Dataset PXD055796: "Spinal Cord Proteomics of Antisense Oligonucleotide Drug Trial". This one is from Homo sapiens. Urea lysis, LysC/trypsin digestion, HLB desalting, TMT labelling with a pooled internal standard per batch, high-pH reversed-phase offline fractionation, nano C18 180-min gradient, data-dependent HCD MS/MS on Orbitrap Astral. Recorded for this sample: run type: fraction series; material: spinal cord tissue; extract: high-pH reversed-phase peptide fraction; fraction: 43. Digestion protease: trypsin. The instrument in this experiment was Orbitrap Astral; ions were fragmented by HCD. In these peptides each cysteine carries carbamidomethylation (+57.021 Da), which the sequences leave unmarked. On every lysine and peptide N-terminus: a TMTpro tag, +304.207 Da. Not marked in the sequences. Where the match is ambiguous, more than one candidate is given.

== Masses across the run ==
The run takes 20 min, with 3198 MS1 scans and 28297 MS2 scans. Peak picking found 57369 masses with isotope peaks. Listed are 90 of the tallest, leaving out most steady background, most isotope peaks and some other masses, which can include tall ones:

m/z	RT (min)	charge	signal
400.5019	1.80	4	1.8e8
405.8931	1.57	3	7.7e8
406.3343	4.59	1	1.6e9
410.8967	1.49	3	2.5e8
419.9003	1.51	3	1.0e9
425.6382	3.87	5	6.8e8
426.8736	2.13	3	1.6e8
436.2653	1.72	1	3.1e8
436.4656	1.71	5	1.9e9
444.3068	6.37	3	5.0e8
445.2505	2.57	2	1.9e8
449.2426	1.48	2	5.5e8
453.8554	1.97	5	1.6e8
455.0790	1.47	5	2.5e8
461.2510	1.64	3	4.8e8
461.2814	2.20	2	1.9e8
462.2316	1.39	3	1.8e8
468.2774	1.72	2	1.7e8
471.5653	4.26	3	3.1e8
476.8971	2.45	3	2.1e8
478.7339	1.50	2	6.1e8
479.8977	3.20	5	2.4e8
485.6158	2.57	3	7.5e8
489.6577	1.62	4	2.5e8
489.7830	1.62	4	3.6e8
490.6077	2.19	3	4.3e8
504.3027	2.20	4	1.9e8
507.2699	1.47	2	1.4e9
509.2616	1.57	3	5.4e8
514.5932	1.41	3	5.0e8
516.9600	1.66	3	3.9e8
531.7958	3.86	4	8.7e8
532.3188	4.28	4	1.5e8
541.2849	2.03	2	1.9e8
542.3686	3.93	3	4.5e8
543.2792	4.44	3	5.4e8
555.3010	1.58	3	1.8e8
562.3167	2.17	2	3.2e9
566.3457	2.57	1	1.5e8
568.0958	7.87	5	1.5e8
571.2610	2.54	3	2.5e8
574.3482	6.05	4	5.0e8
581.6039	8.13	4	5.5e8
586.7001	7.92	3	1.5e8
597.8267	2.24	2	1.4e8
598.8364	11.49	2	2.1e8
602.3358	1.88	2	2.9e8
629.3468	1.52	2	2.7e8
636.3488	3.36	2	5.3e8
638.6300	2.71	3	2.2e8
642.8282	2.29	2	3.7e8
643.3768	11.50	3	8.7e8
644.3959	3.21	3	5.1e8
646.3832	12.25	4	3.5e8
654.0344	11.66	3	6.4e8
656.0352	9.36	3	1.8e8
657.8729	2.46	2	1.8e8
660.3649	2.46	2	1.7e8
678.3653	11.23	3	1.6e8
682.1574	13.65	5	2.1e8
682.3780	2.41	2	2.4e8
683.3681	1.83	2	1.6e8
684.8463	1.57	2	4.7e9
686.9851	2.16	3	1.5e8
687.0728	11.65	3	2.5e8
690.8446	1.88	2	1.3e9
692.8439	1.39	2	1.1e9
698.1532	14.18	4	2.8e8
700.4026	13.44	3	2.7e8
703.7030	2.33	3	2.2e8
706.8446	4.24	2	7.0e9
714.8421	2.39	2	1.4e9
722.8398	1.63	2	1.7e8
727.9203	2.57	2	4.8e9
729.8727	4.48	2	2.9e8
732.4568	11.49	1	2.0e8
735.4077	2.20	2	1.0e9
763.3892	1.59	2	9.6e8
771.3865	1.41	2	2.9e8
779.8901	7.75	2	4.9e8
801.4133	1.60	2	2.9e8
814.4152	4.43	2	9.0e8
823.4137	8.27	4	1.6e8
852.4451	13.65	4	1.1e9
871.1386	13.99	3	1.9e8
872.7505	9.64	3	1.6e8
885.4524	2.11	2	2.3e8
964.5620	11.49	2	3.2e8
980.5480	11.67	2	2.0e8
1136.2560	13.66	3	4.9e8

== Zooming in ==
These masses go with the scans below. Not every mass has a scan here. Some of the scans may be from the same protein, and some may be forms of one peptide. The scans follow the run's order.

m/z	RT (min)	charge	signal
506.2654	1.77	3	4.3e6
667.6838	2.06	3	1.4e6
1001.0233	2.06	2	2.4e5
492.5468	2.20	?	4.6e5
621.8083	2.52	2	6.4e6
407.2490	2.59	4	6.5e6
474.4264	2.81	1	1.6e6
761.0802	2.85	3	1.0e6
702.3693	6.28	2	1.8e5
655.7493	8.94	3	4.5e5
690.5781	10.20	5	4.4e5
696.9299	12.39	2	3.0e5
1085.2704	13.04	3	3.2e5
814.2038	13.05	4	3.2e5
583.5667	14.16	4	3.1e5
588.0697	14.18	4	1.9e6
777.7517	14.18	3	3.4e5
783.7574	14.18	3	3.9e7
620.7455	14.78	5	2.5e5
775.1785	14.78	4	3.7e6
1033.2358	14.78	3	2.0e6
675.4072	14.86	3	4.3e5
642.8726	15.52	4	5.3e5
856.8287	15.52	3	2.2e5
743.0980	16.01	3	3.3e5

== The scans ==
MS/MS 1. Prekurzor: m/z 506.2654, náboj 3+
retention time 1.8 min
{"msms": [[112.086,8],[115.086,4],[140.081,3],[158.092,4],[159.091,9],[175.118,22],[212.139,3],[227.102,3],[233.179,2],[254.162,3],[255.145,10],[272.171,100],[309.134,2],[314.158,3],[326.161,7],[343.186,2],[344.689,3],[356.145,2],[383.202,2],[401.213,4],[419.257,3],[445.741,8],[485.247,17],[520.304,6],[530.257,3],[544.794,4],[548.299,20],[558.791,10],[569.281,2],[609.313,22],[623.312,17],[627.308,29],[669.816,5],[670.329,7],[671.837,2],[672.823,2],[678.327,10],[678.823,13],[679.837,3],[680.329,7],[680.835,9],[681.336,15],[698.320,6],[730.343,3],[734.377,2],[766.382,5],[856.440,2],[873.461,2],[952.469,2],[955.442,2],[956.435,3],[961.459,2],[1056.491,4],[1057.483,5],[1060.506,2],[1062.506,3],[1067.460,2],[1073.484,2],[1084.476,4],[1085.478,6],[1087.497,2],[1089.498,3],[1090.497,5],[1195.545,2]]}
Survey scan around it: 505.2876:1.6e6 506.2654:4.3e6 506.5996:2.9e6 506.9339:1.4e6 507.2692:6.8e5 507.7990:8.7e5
Fragment matches: 272.171 y(2); 627.308 y(5); 175.118 y(1); 548.299 b(3); 485.247 y(7)²⁺; 623.312 b(8)²⁺; 558.791 b(7)²⁺; 255.145 y(2)-NH3; 159.091 W immonium; 445.741 b(5)²⁺; 112.086 R-NH3 immonium; 520.304 a(3); 766.382 y(6)-NH3; 401.213 y(3); 158.092 y(1)-NH3; 530.257 y(4); 314.158 y(5)²⁺; 419.257 b(2); 254.162 y(2)-H2O; 227.102 internal PE; 671.837 b(9)²⁺; 952.469 y(7)-NH3; 356.145 internal PEE; 734.377 b(4); 569.281 internal EWRP; 343.186 internal WR; 383.202 y(3)-H2O
Top hit: GGEWRPEEPR
Estimated probability: 99%
Other candidates: -
From: Isoform 2 of Protein RUFY3 (RUFY3, Q7L099-2)

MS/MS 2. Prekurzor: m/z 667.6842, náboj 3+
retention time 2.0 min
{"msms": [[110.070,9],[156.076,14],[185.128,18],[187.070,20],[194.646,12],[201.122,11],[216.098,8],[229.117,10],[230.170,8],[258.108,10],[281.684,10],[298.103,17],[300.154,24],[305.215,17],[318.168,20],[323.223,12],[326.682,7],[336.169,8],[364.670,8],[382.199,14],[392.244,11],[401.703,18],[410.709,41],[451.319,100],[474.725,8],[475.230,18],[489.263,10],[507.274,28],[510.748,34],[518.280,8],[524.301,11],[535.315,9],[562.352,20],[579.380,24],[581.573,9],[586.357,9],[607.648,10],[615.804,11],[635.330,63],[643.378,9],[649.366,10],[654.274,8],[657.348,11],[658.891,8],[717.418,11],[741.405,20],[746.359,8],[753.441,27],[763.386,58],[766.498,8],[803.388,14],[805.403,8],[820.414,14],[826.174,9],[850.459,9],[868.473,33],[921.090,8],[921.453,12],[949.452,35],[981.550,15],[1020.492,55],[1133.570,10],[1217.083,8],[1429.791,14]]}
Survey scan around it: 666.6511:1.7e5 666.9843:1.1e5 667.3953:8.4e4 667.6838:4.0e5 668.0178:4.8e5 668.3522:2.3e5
Fragment matches: 451.319 y(1); 635.330 b(3); 763.386 b(4); 1020.492 b(7); 949.452 b(6); 868.473 y(5); 507.274 b(2); 753.441 y(4); 300.154 internal ALD; 579.380 y(2); 187.070 internal GE; 562.352 y(2)-NH3; 185.128 internal AL; 305.215 intact tag; 981.550 y(6); 803.388 b(5)-NH3; 820.414 b(5); 921.453 a(6); 392.244 b(1); 201.122 internal LD-CO; 258.108 internal GEA; 281.684 y(2)-NH3²⁺; 229.117 internal LD; 489.263 b(2)-H2O; 1133.570 b(8); 850.459 y(5)-H2O; 805.403 y(12)²⁺; 216.098 internal SQ; 746.359 b(4)-NH3; 518.280 y(7)-NH3²⁺
Top hit: SDQQGEALDSSQK
Estimated probability: 99%
Other candidates: -
From: Leucine-rich repeat flightless-interacting protein 1 (LRRFIP1, Q32MZ4)

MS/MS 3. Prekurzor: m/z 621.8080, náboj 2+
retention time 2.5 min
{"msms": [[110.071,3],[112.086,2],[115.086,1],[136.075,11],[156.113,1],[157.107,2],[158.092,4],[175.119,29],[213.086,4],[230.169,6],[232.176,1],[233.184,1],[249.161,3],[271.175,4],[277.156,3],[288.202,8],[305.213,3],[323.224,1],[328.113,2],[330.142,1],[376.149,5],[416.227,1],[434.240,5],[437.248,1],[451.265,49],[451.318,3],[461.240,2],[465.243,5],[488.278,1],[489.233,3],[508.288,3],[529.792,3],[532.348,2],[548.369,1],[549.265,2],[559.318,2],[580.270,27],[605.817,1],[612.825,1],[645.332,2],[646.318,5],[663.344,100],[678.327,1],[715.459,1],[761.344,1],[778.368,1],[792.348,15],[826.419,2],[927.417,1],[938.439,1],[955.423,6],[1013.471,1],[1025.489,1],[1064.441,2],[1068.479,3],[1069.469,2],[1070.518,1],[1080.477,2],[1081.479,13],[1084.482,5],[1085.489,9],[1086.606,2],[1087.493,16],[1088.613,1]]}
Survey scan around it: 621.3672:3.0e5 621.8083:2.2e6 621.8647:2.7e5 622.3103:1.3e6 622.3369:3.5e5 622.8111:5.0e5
Fragment matches: 663.344 y(5); 451.265 y(3); 175.119 y(1); 580.270 b(2); 792.348 b(4); 136.075 Y immonium; 288.202 y(2); 376.149 internal PDY; 434.240 y(3)-NH3; 465.243 b(1); 646.318 y(5)-NH3; 213.086 internal DP; 158.092 y(1)-NH3; 271.175 y(2)-NH3; 249.161 internal YL-CO; 277.156 internal YL; 305.213 intact tag; 489.233 internal PDYL; 549.265 y(4)-NH3; 112.086 R-NH3 immonium; 157.107 y(1)-H2O; 645.332 y(5)-H2O; 328.113 internal DPD; 761.344 y(6)-NH3; 778.368 y(6); 437.248 a(1)
Top hit: CDPDYLR
Estimated probability: 98%
Other candidates: -
From: CKLF-like MARVEL transmembrane domain-containing protein 4 (CMTM4, Q8IZR5)

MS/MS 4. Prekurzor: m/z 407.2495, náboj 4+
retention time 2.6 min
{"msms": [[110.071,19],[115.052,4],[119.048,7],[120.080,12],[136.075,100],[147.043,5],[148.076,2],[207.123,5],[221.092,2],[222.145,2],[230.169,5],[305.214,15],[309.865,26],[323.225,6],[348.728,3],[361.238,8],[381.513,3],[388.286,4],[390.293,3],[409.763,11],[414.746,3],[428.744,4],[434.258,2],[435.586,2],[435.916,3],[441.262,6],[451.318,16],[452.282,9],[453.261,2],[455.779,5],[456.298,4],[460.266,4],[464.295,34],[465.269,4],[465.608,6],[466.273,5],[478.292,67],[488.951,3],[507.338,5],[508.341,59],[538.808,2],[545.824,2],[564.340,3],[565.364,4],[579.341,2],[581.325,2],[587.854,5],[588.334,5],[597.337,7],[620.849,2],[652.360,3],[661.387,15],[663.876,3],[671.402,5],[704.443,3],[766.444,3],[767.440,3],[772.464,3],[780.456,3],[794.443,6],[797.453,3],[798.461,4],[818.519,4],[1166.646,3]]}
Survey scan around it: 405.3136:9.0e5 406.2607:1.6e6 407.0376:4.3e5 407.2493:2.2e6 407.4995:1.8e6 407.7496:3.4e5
Fragment matches: 136.075 Y immonium; 478.292 b(5)²⁺; 508.341 y(2); 110.071 H immonium; 451.318 y(1); 305.214 intact tag; 120.080 F immonium; 409.763 b(4)²⁺; 452.282 b(1); 361.238 b(3)²⁺; 588.334 b(7)²⁺; 671.402 y(3); 587.854 y(7)²⁺; 565.364 b(2); 818.519 b(4); 704.443 b(3)-NH3; 453.261 y(5)²⁺; 221.092 internal YG
Top hit: FLRPHYGK
Estimated probability: 99%
Other candidates: -
From: 26S proteasome non-ATPase regulatory subunit 2 (PSMD2, Q13200)

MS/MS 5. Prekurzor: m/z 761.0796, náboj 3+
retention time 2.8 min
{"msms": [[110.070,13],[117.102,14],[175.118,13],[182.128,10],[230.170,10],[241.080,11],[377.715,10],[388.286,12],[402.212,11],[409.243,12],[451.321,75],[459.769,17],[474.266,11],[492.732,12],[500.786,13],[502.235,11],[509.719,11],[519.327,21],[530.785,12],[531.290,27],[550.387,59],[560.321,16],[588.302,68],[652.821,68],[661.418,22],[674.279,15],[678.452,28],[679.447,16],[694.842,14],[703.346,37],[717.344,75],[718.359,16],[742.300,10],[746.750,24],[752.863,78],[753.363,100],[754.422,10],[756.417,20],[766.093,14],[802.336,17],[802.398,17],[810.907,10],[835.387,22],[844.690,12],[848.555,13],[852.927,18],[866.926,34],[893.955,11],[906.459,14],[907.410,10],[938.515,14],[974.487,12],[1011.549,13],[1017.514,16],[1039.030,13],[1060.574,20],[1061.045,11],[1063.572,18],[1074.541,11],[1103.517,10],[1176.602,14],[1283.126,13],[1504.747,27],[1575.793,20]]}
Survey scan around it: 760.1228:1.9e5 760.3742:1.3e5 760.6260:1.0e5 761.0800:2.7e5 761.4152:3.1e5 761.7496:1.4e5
Fragment matches: 753.363 b(10)²⁺+i; 752.863 b(10)²⁺; 717.344 b(9)²⁺; 451.321 y(1); 652.821 b(8)²⁺; 588.302 b(7)²⁺; 550.387 y(2); 678.452 y(3); 1504.747 b(10); 661.418 y(3)-NH3; 1575.793 y(11)-NH3; 1060.574 b(6); 802.398 b(11)²⁺; 848.555 y(5); 409.243 b(4)²⁺; 530.785 b(6)²⁺
Top hit: RDIQENDEEAVQVK
Estimated probability: 99%
Other candidates: -
From: 26S proteasome non-ATPase regulatory subunit 11 (PSMD11, O00231)

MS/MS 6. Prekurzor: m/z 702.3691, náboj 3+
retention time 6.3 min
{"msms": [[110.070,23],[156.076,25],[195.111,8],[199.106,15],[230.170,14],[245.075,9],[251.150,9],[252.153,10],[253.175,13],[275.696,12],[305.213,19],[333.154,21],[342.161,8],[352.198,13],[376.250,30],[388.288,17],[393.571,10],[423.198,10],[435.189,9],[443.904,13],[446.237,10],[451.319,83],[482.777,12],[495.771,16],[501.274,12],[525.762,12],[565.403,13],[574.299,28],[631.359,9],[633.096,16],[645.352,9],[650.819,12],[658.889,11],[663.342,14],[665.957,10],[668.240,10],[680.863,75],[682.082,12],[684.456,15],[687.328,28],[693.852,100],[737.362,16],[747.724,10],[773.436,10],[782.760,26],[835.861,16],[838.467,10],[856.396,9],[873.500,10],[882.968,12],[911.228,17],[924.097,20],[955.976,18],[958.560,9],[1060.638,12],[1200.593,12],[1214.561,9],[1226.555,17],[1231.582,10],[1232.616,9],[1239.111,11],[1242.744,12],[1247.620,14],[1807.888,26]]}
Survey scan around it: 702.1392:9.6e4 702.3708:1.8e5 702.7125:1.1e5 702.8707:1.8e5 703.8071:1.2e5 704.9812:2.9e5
Fragment matches: -
Top hit: unidentified

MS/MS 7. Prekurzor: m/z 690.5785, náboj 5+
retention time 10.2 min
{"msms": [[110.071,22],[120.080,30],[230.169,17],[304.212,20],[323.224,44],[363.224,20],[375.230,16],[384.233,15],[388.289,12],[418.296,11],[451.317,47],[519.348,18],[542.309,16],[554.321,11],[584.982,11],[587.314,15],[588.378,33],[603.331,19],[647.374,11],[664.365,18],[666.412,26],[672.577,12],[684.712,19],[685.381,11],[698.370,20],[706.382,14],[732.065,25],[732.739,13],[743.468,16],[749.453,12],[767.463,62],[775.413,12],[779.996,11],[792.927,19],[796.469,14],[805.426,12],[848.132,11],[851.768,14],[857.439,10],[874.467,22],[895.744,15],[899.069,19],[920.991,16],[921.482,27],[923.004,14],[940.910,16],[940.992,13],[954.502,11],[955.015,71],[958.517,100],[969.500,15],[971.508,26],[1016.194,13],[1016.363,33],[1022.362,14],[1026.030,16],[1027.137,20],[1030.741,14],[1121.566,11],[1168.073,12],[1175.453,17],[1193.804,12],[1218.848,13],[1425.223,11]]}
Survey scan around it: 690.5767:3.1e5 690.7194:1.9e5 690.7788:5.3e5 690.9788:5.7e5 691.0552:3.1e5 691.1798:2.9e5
Fragment matches: 958.517 y(13)-H2O²⁺; 767.463 b(4); 451.317 y(1); 588.378 y(2); 120.080 F immonium; 666.412 b(3); 110.071 H immonium; 363.224 y(3)²⁺; 519.348 b(2); 664.365 y(14)³⁺; 775.413 y(17)³⁺; 749.453 b(4)-H2O; 418.296 b(1); 954.502 b(23)³⁺
Top hit: LTFTIGTSMTTGRPNVITWNDIHHK
Estimated probability: 90%
Other candidates: -
From: Probable E3 ubiquitin-protein ligase DTX3 (DTX3, Q8N9I9)

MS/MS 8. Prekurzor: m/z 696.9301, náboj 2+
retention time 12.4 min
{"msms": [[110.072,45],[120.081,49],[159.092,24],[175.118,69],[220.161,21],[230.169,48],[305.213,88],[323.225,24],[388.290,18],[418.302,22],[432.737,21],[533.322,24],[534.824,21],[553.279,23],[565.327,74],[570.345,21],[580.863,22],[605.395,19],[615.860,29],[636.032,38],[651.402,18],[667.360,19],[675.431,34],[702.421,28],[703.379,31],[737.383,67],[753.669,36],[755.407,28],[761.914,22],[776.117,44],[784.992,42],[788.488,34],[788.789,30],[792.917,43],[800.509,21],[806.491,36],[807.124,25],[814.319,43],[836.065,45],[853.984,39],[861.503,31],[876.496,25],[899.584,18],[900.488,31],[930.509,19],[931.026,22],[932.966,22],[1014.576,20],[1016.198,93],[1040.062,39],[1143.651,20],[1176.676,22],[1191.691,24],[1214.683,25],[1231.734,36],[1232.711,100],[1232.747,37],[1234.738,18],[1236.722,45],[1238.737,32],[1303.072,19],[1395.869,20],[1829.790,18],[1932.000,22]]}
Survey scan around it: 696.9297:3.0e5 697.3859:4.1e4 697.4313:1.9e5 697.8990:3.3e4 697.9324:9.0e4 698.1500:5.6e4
Fragment matches: 305.213 intact tag; 175.118 y(1); 806.491 b(5); 788.488 b(5)-H2O; 159.092 W immonium; 418.302 b(1); 570.345 y(4)-NH3
Top hit: LTVSTWLLR
Estimated probability: 90%
Other candidates: -
From: Lysophosphatidic acid receptor 1 (LPAR1, Q92633)

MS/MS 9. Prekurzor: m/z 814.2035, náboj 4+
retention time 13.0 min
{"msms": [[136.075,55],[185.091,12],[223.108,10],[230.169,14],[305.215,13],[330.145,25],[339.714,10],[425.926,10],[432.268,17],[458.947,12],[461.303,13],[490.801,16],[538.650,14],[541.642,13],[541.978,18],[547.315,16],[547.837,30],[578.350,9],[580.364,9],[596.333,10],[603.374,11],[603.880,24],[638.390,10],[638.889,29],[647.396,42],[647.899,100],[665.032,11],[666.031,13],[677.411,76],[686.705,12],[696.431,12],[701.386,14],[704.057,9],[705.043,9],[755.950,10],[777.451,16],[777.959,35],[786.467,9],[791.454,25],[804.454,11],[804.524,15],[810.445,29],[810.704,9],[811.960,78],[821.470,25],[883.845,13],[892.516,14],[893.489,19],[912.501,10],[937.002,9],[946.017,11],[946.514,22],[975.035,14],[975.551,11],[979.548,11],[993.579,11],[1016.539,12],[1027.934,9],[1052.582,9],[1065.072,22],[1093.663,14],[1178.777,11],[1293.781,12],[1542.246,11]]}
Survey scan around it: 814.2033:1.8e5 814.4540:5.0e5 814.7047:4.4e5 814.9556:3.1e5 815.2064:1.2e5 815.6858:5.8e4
Fragment matches: 811.960 b(12)-H2O²⁺; 677.411 y(3); 136.075 Y immonium; 647.396 b(9)²⁺; 638.889 b(9)-NH3²⁺; 821.470 b(4)-NH3; 791.454 y(4); 603.880 b(8)²⁺; 946.514 b(14)²⁺+i; 893.489 b(13)-H2O²⁺; 490.801 b(6)²⁺; 777.451 b(11)²⁺; 892.516 y(5); 1093.663 b(7); 305.215 intact tag; 185.091 internal SP; 1293.781 b(9); 946.017 b(14)²⁺; 638.390 b(9)-H2O²⁺; 580.364 y(2); 937.002 b(14)-H2O²⁺
Top hit: RYTIAALLSPYSYSTTAVVTNPKE
Estimated probability: 90%
Other candidates: -
From: Transthyretin (TTR, P02766)

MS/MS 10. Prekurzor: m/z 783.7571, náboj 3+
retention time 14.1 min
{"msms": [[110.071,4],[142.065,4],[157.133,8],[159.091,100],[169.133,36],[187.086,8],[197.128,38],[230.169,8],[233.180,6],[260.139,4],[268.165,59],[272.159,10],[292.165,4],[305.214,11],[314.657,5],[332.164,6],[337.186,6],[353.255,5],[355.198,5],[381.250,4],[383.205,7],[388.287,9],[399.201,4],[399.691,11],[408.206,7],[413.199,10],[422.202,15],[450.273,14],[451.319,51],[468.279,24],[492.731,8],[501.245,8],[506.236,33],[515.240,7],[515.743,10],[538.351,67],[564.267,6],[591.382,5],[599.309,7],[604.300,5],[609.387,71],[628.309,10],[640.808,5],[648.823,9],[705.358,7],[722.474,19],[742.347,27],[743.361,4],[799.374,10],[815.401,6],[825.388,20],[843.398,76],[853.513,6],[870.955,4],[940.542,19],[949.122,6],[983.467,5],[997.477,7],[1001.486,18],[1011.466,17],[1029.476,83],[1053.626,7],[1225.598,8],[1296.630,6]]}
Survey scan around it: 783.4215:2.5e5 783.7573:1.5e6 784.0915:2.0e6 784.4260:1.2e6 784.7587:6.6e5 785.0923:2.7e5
Fragment matches: 159.091 W immonium; 1029.476 b(5); 843.398 b(4); 609.387 y(3); 538.351 y(2); 268.165 internal PVA; 451.319 y(1); 197.128 internal PV; 169.133 internal PV-CO; 742.347 b(3); 468.279 b(1); 825.388 b(4)-H2O; 940.542 y(6); 722.474 y(4); 1001.486 a(5); 1011.466 b(5)-H2O; 305.214 intact tag; 272.159 internal AIS; 628.309 b(2); 1225.598 b(7); 1053.626 y(7); 383.205 internal WPV; 332.164 internal ISM; 1296.630 b(8); 815.401 a(4); 853.513 y(5); 591.382 y(3)-H2O; 381.250 internal PVAI
Top hit: YCNTWPVAISMLASK
Estimated probability: 99%
Other candidates: -
From: Sorbitol dehydrogenase (SORD, Q00796)

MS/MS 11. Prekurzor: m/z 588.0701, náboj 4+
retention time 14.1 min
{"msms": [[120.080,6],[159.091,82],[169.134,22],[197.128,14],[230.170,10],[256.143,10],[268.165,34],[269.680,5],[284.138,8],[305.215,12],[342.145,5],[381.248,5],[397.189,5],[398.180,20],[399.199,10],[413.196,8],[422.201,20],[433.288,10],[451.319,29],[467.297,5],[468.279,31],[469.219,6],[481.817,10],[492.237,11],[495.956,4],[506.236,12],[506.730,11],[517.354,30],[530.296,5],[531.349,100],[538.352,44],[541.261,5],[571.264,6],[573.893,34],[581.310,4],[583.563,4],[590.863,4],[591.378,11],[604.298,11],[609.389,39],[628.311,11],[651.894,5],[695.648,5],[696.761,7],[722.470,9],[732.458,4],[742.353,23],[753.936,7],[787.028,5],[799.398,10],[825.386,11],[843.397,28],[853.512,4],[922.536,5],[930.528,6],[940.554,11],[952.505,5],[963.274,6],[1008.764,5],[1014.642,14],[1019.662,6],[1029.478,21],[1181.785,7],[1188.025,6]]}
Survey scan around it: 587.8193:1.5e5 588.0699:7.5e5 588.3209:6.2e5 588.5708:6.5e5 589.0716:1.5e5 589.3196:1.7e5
The same neutral mass as scan 10, at another charge and at about the same time. Recurring here: scan 10's b(4), b(5), y(1), y(2), y(3), y(4), y(5) and y(6).
Fragment matches: 159.091 W immonium; 538.352 y(2); 609.389 y(3); 268.165 internal PVA; 468.279 b(1); 451.319 y(1); 843.397 b(4); 742.353 b(3); 169.134 internal PV-CO; 1029.478 b(5); 197.128 internal PV; 305.215 intact tag; 591.378 y(3)-H2O; 825.386 b(4)-H2O; 628.311 b(2); 940.554 y(6); 256.143 internal WP-CO; 722.470 y(4); 284.138 internal WP; 753.936 y(11)²⁺; 381.248 internal PVAI; 269.680 y(2)²⁺; 922.536 y(6)-H2O; 651.894 y(10)-H2O²⁺; 853.512 y(5); 583.563 parent-H2O⁴⁺
Top hit: YCNTWPVAISMLASK
Estimated probability: 99%
Other candidates: -
From: Sorbitol dehydrogenase (SORD, Q00796)

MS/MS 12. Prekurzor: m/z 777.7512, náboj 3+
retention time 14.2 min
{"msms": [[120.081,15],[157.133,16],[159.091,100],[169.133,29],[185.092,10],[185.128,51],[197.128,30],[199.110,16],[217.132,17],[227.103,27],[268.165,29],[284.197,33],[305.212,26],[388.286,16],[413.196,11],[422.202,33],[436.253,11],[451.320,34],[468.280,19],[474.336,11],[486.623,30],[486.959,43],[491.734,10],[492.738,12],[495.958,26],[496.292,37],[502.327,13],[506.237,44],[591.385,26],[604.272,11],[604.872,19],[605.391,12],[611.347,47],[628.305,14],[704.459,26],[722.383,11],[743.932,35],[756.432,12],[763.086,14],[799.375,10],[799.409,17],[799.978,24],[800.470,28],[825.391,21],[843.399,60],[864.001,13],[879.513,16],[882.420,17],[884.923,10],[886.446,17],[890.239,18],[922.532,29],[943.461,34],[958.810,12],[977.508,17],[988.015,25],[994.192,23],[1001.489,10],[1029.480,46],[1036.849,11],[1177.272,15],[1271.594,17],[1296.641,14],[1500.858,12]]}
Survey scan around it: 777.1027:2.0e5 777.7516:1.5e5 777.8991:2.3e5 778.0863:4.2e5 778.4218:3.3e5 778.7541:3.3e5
Relative to scan 10, this peptide measures about 18.02 Da lighter. Shared peaks include that scan's b(1), b(2), b(4), b(5), b(8) and y(1). Shifted by that mass: that scan's y(4) to 704.459, y(6) to 922.532.
Fragment matches: 159.091 W immonium; 843.399 b(4); 1029.480 b(5); 451.320 y(1); 284.197 internal VAI; 922.532 y(6); 268.165 internal PVA; 704.459 y(4); 591.385 y(3); 305.212 intact tag; 825.391 b(4)-H2O; 468.280 b(1); 1296.641 b(8); 628.305 b(2); 502.327 y(2)-H2O; 1001.489 a(5)
Top hit: YCNTWPVAISMLAS(-h2o)K
Estimated probability: 90%
Other candidates: -
From: Sorbitol dehydrogenase (SORD, Q00796)

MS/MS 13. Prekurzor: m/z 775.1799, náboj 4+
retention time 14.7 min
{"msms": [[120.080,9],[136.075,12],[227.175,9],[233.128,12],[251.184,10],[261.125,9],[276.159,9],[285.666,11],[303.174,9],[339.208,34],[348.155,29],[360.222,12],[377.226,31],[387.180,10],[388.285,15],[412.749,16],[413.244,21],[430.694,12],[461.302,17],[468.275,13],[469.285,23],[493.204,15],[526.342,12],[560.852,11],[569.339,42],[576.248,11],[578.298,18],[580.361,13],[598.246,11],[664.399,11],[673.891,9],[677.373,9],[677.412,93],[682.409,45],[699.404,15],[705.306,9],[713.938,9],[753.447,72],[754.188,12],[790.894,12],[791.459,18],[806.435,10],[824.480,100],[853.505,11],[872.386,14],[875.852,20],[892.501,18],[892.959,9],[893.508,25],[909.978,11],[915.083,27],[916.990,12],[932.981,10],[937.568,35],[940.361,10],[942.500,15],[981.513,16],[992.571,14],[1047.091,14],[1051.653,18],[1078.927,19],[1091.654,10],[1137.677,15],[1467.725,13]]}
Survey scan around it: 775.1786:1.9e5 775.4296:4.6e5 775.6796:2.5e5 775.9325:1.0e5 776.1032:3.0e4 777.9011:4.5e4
Against scan 9, this peptide measures about 156.09 Da lighter. Recurring here: that scan's y(2), y(3), y(4) and y(5). Moved by the same mass: that scan's b(7) to 937.568 (b(6) here), b(9) to 1137.677 (b(8) here).
Fragment matches: 824.480 b(5); 677.412 y(3); 753.447 b(4); 682.409 b(3); 937.568 b(6); 339.208 y(3)²⁺; 348.155 internal SPY; 892.501 y(5); 791.459 y(4); 1137.677 b(8); 580.361 y(2); 468.275 b(1); 233.128 internal PY-CO; 136.075 Y immonium; 598.246 internal PYSYS; 664.399 b(3)-H2O; 227.175 internal LL; 261.125 internal PY
Top hit: YTIAALLSPYSYSTTAVVTNPKE
Estimated probability: 90%
Other candidates: -
From: Transthyretin (TTR, P02766)

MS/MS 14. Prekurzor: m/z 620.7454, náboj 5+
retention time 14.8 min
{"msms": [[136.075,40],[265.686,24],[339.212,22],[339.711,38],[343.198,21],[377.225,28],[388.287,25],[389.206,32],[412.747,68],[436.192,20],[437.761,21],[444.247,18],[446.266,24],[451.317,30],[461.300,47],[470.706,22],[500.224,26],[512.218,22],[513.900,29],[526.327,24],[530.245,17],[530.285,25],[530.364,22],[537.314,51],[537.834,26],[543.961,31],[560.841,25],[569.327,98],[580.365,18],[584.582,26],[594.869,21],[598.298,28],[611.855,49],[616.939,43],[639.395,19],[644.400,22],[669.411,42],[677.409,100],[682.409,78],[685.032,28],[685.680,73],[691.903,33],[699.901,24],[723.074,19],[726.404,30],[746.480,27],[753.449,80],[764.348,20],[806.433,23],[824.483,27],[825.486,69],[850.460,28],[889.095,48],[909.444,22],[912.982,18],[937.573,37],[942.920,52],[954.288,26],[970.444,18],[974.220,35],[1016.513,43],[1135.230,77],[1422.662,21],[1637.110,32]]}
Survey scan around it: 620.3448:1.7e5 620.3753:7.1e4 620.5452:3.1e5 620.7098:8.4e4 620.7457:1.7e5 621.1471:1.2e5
Fragment matches: 569.327 b(2); 753.449 b(4); 682.409 b(3); 825.486 b(5)+i; 537.314 y(7)-NH3²⁺; 616.939 parent-NH3⁵⁺; 136.075 Y immonium; 339.711 y(3)²⁺+i; 937.573 b(6); 824.483 b(5); 339.212 y(3)²⁺; 580.365 y(2)
Top hit: YTIAALLSPYSYSTTAVVTNPKE picked at isotope +2
Estimated probability: 90%
Other candidates: -
From: Transthyretin (TTR, P02766)

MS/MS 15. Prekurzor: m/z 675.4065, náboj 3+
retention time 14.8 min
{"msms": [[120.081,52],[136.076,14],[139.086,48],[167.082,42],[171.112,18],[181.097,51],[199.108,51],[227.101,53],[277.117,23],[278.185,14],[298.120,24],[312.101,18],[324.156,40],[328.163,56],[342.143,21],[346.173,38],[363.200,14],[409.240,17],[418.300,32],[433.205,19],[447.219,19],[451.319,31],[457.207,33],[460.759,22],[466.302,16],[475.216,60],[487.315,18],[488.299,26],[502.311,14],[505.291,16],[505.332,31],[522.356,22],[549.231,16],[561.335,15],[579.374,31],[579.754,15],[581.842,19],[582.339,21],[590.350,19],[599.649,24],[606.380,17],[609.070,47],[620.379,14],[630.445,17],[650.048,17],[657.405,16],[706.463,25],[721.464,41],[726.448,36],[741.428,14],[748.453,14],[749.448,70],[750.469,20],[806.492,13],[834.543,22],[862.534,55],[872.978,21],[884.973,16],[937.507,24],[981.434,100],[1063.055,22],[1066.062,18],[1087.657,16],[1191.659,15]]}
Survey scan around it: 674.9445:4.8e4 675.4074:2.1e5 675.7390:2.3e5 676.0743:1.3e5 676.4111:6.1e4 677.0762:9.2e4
Fragment matches: 749.448 b(4); 862.534 b(5); 120.081 F immonium; 324.156 internal PPE; 726.448 y(3); 418.300 b(1); 579.374 y(2); 451.319 y(1); 505.332 b(2); 834.543 a(5); 582.339 y(7)²⁺+i; 581.842 y(7)²⁺; 487.315 b(2)-H2O
Top hit: LSPFLPPEIFQK
Estimated probability: 99%
Other candidates: -
From: VPS9 domain-containing protein 1 (VPS9D1, Q9Y2B5)

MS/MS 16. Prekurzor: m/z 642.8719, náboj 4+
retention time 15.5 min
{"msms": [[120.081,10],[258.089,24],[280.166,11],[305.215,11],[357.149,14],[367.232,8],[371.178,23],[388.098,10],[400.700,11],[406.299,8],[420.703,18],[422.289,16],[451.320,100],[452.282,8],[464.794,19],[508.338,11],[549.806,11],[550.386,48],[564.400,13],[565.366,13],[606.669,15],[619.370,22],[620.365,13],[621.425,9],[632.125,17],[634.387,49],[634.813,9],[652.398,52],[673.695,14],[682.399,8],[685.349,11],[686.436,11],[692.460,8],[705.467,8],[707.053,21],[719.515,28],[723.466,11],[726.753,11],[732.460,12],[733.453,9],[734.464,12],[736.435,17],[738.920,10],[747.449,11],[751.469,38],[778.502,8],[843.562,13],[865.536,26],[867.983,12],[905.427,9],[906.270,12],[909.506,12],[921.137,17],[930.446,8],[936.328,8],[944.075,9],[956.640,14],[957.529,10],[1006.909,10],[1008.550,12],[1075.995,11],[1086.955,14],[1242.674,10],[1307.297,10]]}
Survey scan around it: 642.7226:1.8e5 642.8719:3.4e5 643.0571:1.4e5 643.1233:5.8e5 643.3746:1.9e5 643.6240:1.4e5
Fragment matches: 451.320 y(1); 652.398 b(3); 634.387 b(3)-H2O; 550.386 y(2); 751.469 b(4); 865.536 y(5); 357.149 internal GQNG; 565.366 b(2); 1008.550 b(6); 909.506 y(14)²⁺; 305.215 intact tag; 120.081 F immonium; 733.453 b(4)-H2O; 452.282 b(1); 778.502 y(4)
Top hit: FLSVPCILGQNGISDLVK
Estimated probability: 99%
Other candidates: -
From: L-lactate dehydrogenase A chain (LDHA, P00338)

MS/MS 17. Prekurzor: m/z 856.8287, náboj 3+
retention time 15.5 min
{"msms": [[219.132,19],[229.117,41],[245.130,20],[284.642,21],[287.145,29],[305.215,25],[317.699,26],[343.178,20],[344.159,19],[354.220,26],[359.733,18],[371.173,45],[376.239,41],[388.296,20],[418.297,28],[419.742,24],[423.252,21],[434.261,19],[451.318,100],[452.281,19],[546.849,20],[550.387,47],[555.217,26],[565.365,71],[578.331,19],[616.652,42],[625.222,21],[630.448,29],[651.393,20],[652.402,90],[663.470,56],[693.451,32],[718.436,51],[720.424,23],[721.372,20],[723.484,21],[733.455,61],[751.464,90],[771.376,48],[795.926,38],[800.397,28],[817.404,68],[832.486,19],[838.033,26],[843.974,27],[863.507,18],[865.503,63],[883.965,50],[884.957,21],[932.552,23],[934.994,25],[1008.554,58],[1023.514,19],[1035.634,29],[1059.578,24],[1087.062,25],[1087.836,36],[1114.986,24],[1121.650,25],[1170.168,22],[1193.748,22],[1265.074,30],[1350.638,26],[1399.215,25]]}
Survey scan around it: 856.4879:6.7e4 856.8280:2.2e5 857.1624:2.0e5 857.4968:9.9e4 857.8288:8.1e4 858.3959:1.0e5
The same neutral mass as scan 16, at another charge and at about the same time. Shared peaks include scan 16's b(1), b(2), b(3), b(4), b(6), y(1) and y(2).
Fragment matches: 451.318 y(1); 652.402 b(3); 751.464 b(4); 565.365 b(2); 733.455 b(4)-H2O; 1008.554 b(6); 663.470 y(3); 550.387 y(2); 371.173 internal PCI; 1035.634 y(7); 305.215 intact tag; 452.281 b(1)
Top hit: FLSVPCILGQNGISDLVK
Estimated probability: 99%
Other candidates: -
From: L-lactate dehydrogenase A chain (LDHA, P00338)

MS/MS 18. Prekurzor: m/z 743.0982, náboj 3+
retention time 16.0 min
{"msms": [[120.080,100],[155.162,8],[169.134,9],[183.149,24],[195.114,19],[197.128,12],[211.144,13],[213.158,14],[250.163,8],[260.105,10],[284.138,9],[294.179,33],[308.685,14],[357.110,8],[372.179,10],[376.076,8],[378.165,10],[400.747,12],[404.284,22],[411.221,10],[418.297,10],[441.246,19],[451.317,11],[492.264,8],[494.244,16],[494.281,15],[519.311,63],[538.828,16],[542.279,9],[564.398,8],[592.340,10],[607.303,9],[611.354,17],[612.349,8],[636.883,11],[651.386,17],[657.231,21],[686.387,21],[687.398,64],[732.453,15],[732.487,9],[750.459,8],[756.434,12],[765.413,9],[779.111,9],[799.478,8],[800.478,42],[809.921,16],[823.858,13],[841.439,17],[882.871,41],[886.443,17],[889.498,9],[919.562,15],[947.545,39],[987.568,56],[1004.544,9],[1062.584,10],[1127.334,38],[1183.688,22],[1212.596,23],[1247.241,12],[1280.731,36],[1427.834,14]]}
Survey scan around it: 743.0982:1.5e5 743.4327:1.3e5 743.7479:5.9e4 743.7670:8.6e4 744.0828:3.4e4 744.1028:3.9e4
Fragment matches: 120.080 F immonium; 687.398 b(4); 519.311 b(2); 987.568 y(9); 800.478 b(5); 947.545 b(6); 1280.731 y(12); 294.179 internal PPV; 183.149 internal PL-CO; 404.284 b(1); 1183.688 y(11); 441.246 y(4)-NH3; 195.114 internal PP; 651.386 internal PPVPLF; 494.281 y(9)²⁺; 211.144 internal PL; 197.128 internal PV; 592.340 y(11)²⁺; 169.134 internal PV-CO; 612.349 y(6)-H2O
Top hit: VDPALFPPVPLFTAVPSR
Estimated probability: 90%
Other candidates: -
From: Mannosyl-oligosaccharide glucosidase (MOGS, Q13724)

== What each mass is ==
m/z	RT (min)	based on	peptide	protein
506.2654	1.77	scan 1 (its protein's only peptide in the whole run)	GGEWRPEEPR	RUFY3 (rests on one peptide)
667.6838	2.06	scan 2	SDQQGEALDSSQK	LRRFIP1
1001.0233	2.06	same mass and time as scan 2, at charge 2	SDQQGEALDSSQK	LRRFIP1
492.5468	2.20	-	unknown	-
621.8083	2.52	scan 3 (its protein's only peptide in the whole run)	CDPDYLR	CMTM4 (rests on one peptide)
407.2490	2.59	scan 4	FLRPHYGK	PSMD2
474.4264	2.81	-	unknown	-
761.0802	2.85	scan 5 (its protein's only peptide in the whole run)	RDIQENDEEAVQVK	PSMD11 (rests on one peptide)
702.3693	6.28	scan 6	unknown	-
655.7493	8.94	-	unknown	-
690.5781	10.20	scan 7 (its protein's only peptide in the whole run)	LTFTIGTSMTTGRPNVITWNDIHHK	DTX3 (rests on one peptide)
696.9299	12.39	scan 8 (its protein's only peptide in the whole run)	LTVSTWLLR	LPAR1 (rests on one peptide)
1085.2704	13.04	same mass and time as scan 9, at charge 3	RYTIAALLSPYSYSTTAVVTNPKE	TTR
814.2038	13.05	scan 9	RYTIAALLSPYSYSTTAVVTNPKE	TTR
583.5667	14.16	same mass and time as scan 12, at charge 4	YCNTWPVAISMLAS(-h2o)K	SORD
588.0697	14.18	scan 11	YCNTWPVAISMLASK	SORD
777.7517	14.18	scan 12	YCNTWPVAISMLAS(-h2o)K	SORD
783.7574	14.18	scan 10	YCNTWPVAISMLASK	SORD
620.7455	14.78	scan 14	YTIAALLSPYSYSTTAVVTNPKE picked at isotope +2	TTR
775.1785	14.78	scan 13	YTIAALLSPYSYSTTAVVTNPKE	TTR
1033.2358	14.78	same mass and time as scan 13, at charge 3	YTIAALLSPYSYSTTAVVTNPKE	TTR
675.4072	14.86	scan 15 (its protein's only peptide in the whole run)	LSPFLPPEIFQK	VPS9D1 (rests on one peptide)
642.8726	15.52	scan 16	FLSVPCILGQNGISDLVK	LDHA
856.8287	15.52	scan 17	FLSVPCILGQNGISDLVK	LDHA
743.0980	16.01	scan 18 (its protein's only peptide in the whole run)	VDPALFPPVPLFTAVPSR	MOGS (rests on one peptide)

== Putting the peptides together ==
- Scans 9, 13 and 14: 2 peptides of Transthyretin (TTR, P02766). These scans cover residues 124-147 of its 147 residues.